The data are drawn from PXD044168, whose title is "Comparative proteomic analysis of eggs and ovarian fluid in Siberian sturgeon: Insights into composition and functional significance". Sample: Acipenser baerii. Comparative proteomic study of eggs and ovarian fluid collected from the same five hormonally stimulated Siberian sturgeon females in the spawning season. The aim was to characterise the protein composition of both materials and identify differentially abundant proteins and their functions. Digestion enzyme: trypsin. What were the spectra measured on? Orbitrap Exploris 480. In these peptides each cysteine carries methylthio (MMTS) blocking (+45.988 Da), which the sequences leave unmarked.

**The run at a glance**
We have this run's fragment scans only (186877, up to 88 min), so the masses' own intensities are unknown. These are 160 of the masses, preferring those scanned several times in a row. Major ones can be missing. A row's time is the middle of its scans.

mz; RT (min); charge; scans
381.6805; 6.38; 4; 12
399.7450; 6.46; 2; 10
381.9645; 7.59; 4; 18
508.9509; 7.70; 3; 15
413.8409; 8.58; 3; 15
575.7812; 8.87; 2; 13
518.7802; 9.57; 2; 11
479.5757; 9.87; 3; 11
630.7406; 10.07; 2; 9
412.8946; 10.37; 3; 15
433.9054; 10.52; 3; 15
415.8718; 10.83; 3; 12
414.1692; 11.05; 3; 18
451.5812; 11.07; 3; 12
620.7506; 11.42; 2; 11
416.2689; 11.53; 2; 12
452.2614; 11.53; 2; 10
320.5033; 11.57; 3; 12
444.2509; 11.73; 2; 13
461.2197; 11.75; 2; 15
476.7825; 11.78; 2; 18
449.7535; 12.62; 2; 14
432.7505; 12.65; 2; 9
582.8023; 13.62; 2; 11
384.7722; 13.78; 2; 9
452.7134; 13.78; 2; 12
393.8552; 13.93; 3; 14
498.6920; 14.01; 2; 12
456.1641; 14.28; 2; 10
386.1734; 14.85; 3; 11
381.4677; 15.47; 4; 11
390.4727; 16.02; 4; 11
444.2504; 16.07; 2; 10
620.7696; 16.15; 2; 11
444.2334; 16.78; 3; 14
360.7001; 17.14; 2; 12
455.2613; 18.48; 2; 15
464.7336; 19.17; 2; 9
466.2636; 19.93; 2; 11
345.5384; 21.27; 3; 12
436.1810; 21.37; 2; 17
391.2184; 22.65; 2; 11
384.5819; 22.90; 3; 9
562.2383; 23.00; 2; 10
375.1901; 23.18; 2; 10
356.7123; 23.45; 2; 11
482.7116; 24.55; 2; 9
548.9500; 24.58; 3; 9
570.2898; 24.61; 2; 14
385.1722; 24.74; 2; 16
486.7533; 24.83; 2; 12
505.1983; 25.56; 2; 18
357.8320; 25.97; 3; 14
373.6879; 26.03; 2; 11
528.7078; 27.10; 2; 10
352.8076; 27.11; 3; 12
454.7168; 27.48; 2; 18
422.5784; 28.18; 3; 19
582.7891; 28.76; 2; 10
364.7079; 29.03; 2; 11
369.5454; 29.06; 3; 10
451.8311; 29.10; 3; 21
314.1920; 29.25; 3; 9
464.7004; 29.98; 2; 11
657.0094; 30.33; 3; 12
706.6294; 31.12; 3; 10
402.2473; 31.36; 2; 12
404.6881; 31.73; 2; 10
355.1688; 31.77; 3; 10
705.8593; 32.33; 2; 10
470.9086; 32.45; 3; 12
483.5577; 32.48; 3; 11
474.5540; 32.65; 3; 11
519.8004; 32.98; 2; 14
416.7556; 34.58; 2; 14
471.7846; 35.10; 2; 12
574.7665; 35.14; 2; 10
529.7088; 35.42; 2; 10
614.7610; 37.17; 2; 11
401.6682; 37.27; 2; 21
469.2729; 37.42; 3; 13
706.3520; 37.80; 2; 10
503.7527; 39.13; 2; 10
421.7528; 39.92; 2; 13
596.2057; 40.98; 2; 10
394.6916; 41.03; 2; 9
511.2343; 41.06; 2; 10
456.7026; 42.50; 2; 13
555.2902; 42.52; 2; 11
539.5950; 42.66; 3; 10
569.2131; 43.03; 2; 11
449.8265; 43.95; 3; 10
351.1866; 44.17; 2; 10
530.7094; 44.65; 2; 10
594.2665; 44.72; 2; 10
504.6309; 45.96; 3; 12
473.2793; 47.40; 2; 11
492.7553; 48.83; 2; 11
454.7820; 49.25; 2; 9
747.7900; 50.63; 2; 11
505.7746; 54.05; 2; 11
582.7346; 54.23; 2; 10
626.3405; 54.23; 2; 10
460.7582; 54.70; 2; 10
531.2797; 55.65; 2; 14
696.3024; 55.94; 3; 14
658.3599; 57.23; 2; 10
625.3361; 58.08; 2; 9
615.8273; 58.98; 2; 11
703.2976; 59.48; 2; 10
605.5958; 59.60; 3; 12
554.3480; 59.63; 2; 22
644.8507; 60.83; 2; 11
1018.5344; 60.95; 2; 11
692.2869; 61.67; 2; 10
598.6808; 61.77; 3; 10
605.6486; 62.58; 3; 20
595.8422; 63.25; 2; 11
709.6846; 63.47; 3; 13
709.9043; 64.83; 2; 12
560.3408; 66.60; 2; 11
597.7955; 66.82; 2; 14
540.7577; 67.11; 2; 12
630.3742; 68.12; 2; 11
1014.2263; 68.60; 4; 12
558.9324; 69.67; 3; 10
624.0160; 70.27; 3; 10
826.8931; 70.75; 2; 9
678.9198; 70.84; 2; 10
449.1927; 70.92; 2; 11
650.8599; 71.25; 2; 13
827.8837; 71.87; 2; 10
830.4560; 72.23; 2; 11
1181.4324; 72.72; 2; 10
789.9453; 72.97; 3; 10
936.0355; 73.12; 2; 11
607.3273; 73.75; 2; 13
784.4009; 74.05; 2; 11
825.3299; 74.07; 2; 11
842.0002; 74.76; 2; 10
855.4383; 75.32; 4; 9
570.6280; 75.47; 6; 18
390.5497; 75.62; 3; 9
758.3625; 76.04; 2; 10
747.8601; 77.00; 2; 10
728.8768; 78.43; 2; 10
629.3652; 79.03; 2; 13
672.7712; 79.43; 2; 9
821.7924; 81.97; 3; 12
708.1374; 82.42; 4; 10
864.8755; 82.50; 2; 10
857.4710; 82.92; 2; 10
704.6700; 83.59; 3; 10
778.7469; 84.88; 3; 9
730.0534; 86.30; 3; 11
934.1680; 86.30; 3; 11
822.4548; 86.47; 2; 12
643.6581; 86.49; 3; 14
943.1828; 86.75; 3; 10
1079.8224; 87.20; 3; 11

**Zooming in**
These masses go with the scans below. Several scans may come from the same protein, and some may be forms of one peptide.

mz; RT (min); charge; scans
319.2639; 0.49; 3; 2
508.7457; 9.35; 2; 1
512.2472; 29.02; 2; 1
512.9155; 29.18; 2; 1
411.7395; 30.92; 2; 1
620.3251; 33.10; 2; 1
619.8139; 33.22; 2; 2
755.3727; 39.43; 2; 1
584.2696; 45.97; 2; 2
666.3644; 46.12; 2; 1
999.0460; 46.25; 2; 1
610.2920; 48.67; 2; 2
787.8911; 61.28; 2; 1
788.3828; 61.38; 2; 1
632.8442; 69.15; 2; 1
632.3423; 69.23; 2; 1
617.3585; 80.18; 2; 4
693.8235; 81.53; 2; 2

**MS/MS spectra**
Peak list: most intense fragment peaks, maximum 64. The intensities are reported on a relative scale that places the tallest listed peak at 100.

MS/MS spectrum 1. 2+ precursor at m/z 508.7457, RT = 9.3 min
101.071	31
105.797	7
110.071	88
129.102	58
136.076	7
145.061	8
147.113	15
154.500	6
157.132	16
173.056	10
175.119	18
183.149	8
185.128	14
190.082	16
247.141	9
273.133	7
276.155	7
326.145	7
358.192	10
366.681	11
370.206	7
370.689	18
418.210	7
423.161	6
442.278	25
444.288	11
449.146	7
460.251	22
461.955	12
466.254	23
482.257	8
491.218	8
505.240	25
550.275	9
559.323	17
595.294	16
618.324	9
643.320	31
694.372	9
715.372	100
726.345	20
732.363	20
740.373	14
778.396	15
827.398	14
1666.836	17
Putative peptide: DGQPLSAGDR at M+1
ID confidence: very high
Labelled peaks: y1 at 175.119, y4 at 418.210, y5 at 505.240, y6 at 618.324, y7 at 715.372, y7++ at 358.192, b2 at 173.056, b8 at 726.345, a2 at 145.061, imm Q at 101.071

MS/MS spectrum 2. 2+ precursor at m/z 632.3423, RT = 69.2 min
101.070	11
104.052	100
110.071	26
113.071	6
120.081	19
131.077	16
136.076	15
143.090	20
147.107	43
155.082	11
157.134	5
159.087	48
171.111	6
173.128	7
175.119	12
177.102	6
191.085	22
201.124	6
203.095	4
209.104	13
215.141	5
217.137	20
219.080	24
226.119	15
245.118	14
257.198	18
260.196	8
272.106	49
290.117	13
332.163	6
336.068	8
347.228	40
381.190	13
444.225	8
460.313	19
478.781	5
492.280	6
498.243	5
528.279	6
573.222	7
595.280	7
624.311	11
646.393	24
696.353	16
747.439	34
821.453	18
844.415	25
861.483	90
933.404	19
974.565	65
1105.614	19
Putative peptide: ASMLNTWISLK
ID confidence: very high
Labelled peaks: y2 at 260.196, y3 at 347.228, y4 at 460.313, y5 at 646.393, y6 at 747.439, y7 at 861.483, y8 at 974.565, y9 at 1105.614, b3 at 290.117, y8-H2O++ at 478.781, b3-H2O at 272.106, internal IS-CO at 173.128, internal SM-CO at 191.085, internal IS at 201.124, internal SM at 219.080, internal SML at 332.163, imm M at 104.052

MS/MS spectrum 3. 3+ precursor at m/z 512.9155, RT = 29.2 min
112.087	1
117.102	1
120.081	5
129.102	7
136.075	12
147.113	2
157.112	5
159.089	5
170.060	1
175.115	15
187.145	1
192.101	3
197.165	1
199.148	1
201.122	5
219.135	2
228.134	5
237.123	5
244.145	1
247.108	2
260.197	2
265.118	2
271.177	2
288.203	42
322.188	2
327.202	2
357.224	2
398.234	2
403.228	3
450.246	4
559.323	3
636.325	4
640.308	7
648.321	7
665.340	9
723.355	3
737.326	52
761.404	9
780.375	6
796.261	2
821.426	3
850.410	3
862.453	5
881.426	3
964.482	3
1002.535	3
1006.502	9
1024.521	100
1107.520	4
Putative peptide: SPDKPETGSWQFR at M+2
ID confidence: high
Labelled peaks: y2 at 322.188, y3 at 450.246, y4 at 636.325, y5 at 723.355, y6 at 780.375, y7 at 881.426, y9 at 1107.520, imm R-NH3 at 112.087, imm F at 120.081

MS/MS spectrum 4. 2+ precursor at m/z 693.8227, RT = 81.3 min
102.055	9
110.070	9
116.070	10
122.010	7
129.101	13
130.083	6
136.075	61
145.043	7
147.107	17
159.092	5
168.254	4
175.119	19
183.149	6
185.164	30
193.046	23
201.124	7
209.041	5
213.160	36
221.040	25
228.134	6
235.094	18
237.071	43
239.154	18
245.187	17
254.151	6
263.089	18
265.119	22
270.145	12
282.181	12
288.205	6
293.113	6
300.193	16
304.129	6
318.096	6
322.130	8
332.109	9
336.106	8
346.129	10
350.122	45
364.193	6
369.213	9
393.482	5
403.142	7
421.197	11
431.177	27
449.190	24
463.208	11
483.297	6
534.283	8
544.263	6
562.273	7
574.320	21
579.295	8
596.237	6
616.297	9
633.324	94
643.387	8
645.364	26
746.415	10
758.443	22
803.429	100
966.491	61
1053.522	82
Putative peptide: ACLSYGIPCVLR
ID confidence: very high
Labelled peaks: y1 at 175.119, y2 at 288.205, y5 at 633.324, y6 at 746.415, y7 at 803.429, y8 at 966.491, y9 at 1053.522, b2 at 221.040, y5-NH3 at 616.297, a2 at 193.046, internal VL-CO at 185.164, internal LS at 201.124, internal VL at 213.160, internal CL-CO at 235.094, internal CL at 263.089, internal CLS-H2O at 332.109, internal PCV at 346.129, internal CLS at 350.122, imm Y at 136.075

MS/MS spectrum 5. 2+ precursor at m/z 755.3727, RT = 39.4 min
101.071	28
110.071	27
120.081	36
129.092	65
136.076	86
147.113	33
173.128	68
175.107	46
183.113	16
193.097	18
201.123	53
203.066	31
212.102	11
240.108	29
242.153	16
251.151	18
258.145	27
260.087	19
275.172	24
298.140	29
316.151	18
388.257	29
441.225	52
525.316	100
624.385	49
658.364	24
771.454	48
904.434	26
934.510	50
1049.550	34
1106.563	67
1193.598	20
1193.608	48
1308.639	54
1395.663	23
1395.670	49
Putative peptide: LSDSGDYFVHLQK at M+1
ID confidence: very high
Labelled peaks: y1 at 147.113, y2 at 275.172, y3 at 388.257, y4 at 525.316, y5 at 624.385, y6 at 771.454, y7 at 934.510, y8 at 1049.550, y9 at 1106.563, y10 at 1193.598, y12 at 1395.663, b2 at 201.123, b3 at 316.151, y2-NH3 at 258.145, b2-H2O at 183.113, b3-H2O at 298.140, a2 at 173.128, internal SD at 203.066, internal HL at 251.151, internal DSG at 260.087, imm Q at 101.071, imm H at 110.071, imm F at 120.081, imm Y at 136.076

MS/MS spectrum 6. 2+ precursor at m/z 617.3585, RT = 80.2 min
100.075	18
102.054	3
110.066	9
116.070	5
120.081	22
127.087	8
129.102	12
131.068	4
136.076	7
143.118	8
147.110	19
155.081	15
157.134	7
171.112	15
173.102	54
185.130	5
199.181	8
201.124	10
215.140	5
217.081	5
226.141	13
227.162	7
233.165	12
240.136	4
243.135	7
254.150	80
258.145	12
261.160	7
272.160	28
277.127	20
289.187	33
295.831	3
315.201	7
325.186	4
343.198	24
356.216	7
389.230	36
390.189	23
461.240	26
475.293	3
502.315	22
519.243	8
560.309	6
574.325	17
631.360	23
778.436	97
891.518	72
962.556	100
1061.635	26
Putative peptide: ATVAIFEILEK
ID confidence: very high
Labelled peaks: y1 at 147.110, y4 at 502.315, y5 at 631.360, y6 at 778.436, y7 at 891.518, y8 at 962.556, y9 at 1061.635, b3 at 272.160, b4 at 343.198, y1-H2O at 129.102, y2-H2O at 258.145, b2-H2O at 155.081, b3-H2O at 254.150, b4-H2O at 325.186, a4 at 315.201, internal VA-CO at 143.118, internal AI-CO at 157.134, internal VA at 171.112, internal AI at 185.130, internal TV at 201.124, internal EI-CO at 215.140, internal IF-CO at 233.165, internal EI at 243.135, internal IF at 261.160, internal EIL at 356.216, internal AIFE at 461.240, imm E at 102.054, imm F at 120.081

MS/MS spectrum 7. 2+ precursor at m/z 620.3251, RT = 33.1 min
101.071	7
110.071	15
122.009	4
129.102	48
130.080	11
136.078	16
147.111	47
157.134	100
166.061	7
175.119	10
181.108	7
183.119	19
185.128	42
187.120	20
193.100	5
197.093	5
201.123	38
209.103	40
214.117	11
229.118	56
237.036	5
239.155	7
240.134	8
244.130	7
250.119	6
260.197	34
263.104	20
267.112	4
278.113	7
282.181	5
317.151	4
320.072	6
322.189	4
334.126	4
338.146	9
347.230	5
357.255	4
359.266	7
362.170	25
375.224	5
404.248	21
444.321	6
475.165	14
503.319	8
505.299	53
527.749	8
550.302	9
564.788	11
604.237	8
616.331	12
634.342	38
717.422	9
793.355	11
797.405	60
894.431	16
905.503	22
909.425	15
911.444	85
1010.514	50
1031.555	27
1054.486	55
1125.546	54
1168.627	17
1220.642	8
Putative peptide: IDVNYETGSLK at M+1
ID confidence: high
Labelled peaks: y1 at 147.111, y2 at 260.197, y3 at 347.230, y4 at 404.248, y5 at 505.299, y6 at 634.342, y7 at 797.405, y8 at 911.444, y9 at 1010.514, y10 at 1125.546, b2 at 229.118, y1-H2O at 129.102, y6-H2O at 616.331, y8-NH3 at 894.431, a2 at 201.123, internal VN at 214.117, internal NY-CO at 250.119, internal NY at 278.113, imm Y at 136.078

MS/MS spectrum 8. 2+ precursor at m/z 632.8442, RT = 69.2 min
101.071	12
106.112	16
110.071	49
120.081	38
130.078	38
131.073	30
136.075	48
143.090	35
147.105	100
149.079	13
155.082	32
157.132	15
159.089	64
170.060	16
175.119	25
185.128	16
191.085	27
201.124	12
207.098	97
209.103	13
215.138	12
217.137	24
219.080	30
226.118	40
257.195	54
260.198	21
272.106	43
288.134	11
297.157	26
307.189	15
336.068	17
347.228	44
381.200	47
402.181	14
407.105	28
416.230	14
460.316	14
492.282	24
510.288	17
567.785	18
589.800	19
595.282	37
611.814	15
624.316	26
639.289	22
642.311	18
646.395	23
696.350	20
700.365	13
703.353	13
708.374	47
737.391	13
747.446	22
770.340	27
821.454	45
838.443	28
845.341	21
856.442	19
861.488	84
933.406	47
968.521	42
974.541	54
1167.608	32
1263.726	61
Putative peptide: ASMLNTWISLK at M+1
ID confidence: high
Labelled peaks: y2 at 260.198, y3 at 347.228, y4 at 460.316, y5 at 646.395, y6 at 747.446, y7 at 861.488, b3-H2O at 272.106

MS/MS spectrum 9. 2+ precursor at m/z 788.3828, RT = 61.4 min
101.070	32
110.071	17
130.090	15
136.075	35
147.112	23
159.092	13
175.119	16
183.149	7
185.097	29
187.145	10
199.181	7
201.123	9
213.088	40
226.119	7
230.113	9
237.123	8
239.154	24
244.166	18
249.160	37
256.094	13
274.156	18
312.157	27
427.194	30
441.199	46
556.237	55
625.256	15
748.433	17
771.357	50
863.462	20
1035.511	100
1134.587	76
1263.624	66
Putative peptide: DPVEVGDDVVFEVR at M+1
ID confidence: high
Labelled peaks: y1 at 175.119, y6 at 748.433, y7 at 863.462, y9 at 1035.511, y10 at 1134.587, y11 at 1263.624, b2 at 213.088, b3 at 312.157, b4 at 441.199

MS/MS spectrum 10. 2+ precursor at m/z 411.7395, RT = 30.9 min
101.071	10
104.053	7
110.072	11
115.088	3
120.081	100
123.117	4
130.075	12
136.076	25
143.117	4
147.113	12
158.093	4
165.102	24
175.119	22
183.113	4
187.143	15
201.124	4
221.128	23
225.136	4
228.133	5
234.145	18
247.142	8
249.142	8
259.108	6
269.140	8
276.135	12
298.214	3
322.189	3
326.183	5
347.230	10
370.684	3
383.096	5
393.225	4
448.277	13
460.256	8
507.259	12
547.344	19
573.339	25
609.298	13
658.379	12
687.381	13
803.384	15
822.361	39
Putative peptide: FQVTLSK
ID confidence: very high
Labelled peaks: y1 at 147.113, y2 at 234.145, y3 at 347.230, y4 at 448.277, y5 at 547.344, b2 at 276.135, y6-NH3 at 658.379, b2-NH3 at 259.108, imm Q at 101.071, imm F at 120.081

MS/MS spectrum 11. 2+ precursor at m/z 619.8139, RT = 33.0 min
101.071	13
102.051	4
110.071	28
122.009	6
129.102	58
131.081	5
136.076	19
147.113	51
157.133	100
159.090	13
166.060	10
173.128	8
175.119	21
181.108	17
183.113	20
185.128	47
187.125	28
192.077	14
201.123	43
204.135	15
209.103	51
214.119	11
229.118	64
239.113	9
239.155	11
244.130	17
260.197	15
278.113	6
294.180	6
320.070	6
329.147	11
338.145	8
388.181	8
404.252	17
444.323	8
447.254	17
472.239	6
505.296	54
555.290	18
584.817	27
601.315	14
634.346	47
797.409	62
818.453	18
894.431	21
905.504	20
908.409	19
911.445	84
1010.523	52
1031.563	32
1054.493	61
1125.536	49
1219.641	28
Putative peptide: IDVNYETGSLK
ID confidence: very high
Labelled peaks: y1 at 147.113, y2 at 260.197, y4 at 404.252, y5 at 505.296, y6 at 634.346, y7 at 797.409, y8 at 911.445, y9 at 1010.523, y10 at 1125.536, b2 at 229.118, y1-H2O at 129.102, y8-NH3 at 894.431, a2 at 201.123, internal VN at 214.119, internal NY at 278.113, internal DVN at 329.147, imm Y at 136.076

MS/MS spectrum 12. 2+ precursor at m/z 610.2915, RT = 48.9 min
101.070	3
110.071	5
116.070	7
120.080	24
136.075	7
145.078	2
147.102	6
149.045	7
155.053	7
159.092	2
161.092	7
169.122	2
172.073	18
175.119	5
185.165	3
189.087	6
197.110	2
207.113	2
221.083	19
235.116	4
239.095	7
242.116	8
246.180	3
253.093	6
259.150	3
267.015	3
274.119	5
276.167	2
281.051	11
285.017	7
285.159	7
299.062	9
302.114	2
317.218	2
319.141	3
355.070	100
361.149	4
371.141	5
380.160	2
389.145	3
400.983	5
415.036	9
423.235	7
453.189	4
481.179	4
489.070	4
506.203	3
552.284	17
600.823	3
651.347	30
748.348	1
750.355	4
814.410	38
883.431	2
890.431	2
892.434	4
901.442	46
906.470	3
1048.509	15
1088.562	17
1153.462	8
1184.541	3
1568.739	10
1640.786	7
Putative peptide: GNFSYVEFTR
ID confidence: very high
Labelled peaks: y1 at 175.119, y2 at 276.167, y3 at 423.235, y4 at 552.284, y5 at 651.347, y6 at 814.410, y7 at 901.442, y8 at 1048.509, b2 at 172.073, b3 at 319.141, y7-H2O at 883.431, b3-NH3 at 302.114, b4-NH3 at 389.145, imm F at 120.080, imm Y at 136.075

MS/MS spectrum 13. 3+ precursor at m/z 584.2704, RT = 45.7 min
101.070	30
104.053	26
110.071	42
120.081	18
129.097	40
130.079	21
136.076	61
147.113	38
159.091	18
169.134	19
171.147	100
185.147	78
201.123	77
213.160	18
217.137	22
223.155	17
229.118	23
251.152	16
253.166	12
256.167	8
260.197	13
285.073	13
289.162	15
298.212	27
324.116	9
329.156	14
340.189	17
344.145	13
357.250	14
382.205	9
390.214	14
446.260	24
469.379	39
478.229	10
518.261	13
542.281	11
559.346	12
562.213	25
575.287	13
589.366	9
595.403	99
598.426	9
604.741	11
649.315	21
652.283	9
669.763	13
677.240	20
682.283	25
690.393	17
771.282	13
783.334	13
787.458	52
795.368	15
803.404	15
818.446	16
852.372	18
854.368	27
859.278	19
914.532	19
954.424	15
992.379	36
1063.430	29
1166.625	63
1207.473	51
Putative peptide: VVVLMGSASDIDHCEK at M+2
ID confidence: high
Labelled peaks: y1 at 147.113, y4 at 562.213, y5 at 677.240, y8 at 992.379, y9 at 1063.430, y11 at 1207.473, y12++ at 669.763, b3 at 298.212, a2 at 171.147, internal DID at 344.145, imm M at 104.053, imm H at 110.071

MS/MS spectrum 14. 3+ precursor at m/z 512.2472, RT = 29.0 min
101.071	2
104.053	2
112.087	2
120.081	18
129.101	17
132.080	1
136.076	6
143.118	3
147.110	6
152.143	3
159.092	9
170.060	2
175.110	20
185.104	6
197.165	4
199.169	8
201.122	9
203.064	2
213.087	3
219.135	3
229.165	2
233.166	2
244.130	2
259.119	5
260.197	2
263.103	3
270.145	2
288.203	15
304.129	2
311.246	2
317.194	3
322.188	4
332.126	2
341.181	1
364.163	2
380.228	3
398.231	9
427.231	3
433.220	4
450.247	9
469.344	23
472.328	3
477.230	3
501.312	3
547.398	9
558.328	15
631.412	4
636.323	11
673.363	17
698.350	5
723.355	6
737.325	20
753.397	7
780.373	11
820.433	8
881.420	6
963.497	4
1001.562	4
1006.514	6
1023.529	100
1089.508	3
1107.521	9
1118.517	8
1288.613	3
Putative peptide: SPDKPETGSWQFR
ID confidence: very high
Labelled peaks: y2 at 322.188, y3 at 450.247, y4 at 636.323, y5 at 723.355, y6 at 780.373, y7 at 881.420, y9 at 1107.521, y3-NH3 at 433.220, y9-H2O at 1089.508, imm Q at 101.071, imm R-NH3 at 112.087, imm F at 120.081, imm W at 159.092

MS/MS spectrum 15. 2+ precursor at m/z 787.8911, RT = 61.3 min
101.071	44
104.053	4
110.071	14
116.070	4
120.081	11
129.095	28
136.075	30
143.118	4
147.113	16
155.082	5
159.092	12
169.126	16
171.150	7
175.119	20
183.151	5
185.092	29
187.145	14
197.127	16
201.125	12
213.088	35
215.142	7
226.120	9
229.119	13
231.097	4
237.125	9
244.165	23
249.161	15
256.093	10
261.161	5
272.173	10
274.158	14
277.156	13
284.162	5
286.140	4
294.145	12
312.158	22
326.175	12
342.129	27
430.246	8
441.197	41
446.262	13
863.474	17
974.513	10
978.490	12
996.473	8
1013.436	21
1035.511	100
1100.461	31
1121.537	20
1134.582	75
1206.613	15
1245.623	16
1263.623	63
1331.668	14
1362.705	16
Putative peptide: DPVEVGDDVVFEVR
ID confidence: very high
Labelled peaks: y1 at 175.119, y7 at 863.474, y8 at 978.490, y9 at 1035.511, y10 at 1134.582, y11 at 1263.623, y12 at 1362.705, b2 at 213.088, b3 at 312.158, b4 at 441.197, y11-H2O at 1245.623, b3-H2O at 294.145, a2 at 185.092, a3 at 284.162, internal PV at 197.127, internal VE-CO at 201.125, internal VE at 229.119, internal EVG at 286.140, imm F at 120.081

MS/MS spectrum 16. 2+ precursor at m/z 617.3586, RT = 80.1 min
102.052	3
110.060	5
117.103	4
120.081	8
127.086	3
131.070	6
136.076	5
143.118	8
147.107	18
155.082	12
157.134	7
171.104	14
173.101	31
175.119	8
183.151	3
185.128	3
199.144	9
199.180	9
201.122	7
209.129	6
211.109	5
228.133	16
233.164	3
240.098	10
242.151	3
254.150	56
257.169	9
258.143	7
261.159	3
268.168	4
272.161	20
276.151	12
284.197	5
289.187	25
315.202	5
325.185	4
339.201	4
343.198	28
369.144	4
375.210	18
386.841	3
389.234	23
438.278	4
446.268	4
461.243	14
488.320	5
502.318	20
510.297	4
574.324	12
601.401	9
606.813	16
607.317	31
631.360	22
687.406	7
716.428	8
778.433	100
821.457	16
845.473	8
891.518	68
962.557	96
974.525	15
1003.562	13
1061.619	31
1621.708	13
Same precursor as scan 6 and at about the same time. Recurring here: that scan's b3, b4, y4, y5, y6, y7, y8 and y9.
Putative peptide: ATVAIFEILEK
ID confidence: very high
Labelled peaks: y2 at 276.151, y3 at 389.234, y4 at 502.318, y5 at 631.360, y6 at 778.433, y7 at 891.518, y7++ at 446.268, y8 at 962.557, y9 at 1061.619, b3 at 272.161, b4 at 343.198, b8 at 845.473, y2-H2O at 258.143, b2-H2O at 155.082, b3-H2O at 254.150, b4-H2O at 325.185, b5-H2O at 438.278, a4 at 315.202, internal AI-CO at 157.134, internal AI at 185.128, internal TV at 201.122, internal IF-CO at 233.164, internal IF at 261.159, internal VAI at 284.197, imm F at 120.081

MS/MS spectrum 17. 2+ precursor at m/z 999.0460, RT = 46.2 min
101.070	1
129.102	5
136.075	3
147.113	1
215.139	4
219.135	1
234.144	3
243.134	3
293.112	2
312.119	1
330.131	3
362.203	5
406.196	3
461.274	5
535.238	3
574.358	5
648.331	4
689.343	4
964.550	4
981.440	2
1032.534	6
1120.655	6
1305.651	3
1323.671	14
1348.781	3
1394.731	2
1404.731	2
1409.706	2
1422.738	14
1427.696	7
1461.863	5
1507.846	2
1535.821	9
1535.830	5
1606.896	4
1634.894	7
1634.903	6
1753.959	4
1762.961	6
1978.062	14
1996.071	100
Putative peptide: EIYELLDRPGHVLVQSK at M+1
ID confidence: very high
Labelled peaks: y1 at 147.113, y2 at 234.144, y3 at 362.203, y4 at 461.274, y5 at 574.358, y9 at 964.550, y10 at 1120.655, y12 at 1348.781, y13 at 1461.863, y15 at 1753.959, b2 at 243.134, b3 at 406.196, b4 at 535.238, b5 at 648.331, b8 at 1032.534, b11 at 1323.671, b12 at 1422.738, b13 at 1535.821, b14 at 1634.894, b15 at 1762.961, y1-H2O at 129.102, b11-H2O at 1305.651, b12-H2O at 1404.731, a2 at 215.139, a14 at 1606.896, internal YE at 293.112, imm Q at 101.070, imm Y at 136.075

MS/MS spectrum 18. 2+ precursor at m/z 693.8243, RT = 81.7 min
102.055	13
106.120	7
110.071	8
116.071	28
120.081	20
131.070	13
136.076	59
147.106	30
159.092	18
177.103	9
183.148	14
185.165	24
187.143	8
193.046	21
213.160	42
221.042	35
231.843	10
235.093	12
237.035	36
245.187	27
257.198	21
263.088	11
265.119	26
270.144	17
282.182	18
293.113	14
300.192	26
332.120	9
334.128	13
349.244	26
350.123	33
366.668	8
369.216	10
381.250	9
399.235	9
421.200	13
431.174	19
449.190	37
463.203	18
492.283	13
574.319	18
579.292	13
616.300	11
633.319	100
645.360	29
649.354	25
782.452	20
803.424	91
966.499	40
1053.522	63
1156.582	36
Same precursor as scan 4 and at about the same time. Shared peaks include that scan's b2, y5, y7, y8 and y9.
Putative peptide: ACLSYGIPCVLR
ID confidence: high
Labelled peaks: y5 at 633.319, y7 at 803.424, y8 at 966.499, y9 at 1053.522, b2 at 221.042, b3 at 334.128, y5-NH3 at 616.300, a2 at 193.046, internal CLS at 350.123, imm Y at 136.076

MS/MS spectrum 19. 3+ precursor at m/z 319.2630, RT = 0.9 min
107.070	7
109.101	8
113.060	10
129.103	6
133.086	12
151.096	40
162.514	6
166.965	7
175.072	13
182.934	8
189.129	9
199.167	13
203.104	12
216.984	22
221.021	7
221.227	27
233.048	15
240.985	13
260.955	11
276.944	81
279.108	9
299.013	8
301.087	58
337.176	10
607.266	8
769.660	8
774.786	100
Putative peptide: unknown

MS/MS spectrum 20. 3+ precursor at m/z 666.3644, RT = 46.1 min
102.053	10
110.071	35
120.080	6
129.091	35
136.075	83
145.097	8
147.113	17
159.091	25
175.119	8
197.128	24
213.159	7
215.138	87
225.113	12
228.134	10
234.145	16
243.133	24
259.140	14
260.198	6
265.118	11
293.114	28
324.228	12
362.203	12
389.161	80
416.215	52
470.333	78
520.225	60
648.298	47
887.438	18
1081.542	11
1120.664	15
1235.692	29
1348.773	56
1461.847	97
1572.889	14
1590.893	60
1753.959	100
Putative peptide: EIYELLDRPGHVLVQSK at M+1
ID confidence: very high
Labelled peaks: y1 at 147.113, y2 at 234.145, y3 at 362.203, y10 at 1120.664, y11 at 1235.692, y12 at 1348.773, y13 at 1461.847, y14 at 1590.893, y15 at 1753.959, b2 at 243.133, y14-H2O at 1572.889, a1 at 102.053, a2 at 215.138, internal VL at 213.159, internal VQ at 228.134, internal YE-CO at 265.118, internal YE at 293.114, imm H at 110.071, imm Y at 136.075

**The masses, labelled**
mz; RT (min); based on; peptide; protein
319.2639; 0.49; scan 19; unknown; -
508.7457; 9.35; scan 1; DGQPLSAGDR at M+1; Ceacam2
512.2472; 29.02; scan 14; SPDKPETGSWQFR; Ceacam2
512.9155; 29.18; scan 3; SPDKPETGSWQFR at M+2; Ceacam2
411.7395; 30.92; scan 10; FQVTLSK; Ceacam2
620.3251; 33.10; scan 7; IDVNYETGSLK at M+1; Ceacam2
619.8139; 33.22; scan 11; IDVNYETGSLK; Ceacam2
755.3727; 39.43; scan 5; LSDSGDYFVHLQK at M+1; Ceacam2
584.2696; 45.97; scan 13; VVVLMGSASDIDHCEK at M+2; Multifunctional protein ADE2 (A0A662YV13)
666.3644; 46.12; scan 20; EIYELLDRPGHVLVQSK at M+1; Multifunctional protein ADE2 (A0A662YV13)
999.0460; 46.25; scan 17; EIYELLDRPGHVLVQSK at M+1; Multifunctional protein ADE2 (A0A662YV13)
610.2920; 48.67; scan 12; GNFSYVEFTR; Myosin regulatory light polypeptide 9 (A0A662YUQ5)
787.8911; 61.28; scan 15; DPVEVGDDVVFEVR; Ceacam2
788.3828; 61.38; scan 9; DPVEVGDDVVFEVR at M+1; Ceacam2
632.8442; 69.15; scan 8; ASMLNTWISLK at M+1; Multifunctional protein ADE2 (A0A662YV13)
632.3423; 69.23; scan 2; ASMLNTWISLK; Multifunctional protein ADE2 (A0A662YV13)
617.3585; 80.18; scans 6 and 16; ATVAIFEILEK; Multifunctional protein ADE2 (A0A662YV13)
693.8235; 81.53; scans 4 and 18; ACLSYGIPCVLR; a variant or close relative of Multifunctional protein ADE2 (A0A662YV13)

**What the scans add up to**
- Scans 1, 3, 5, 7, 9, 10, 11, 14 and 15: 6 peptides of Carcinoembryonic antigen-related cell adhesion molecule 5-like (Ceacam2, A0AAD8CHY8, Acipenser oxyrinchus). These scans cover residues 23-56, 78-88, 94-106 and 162-171 of its 333 residues.
- Scans 2, 4, 6, 8, 13, 16, 17, 18 and 20: 5 peptides of Multifunctional protein ADE2 (EOD39_10475, A0A662YV13, Acipenser ruthenus) or of its close relatives.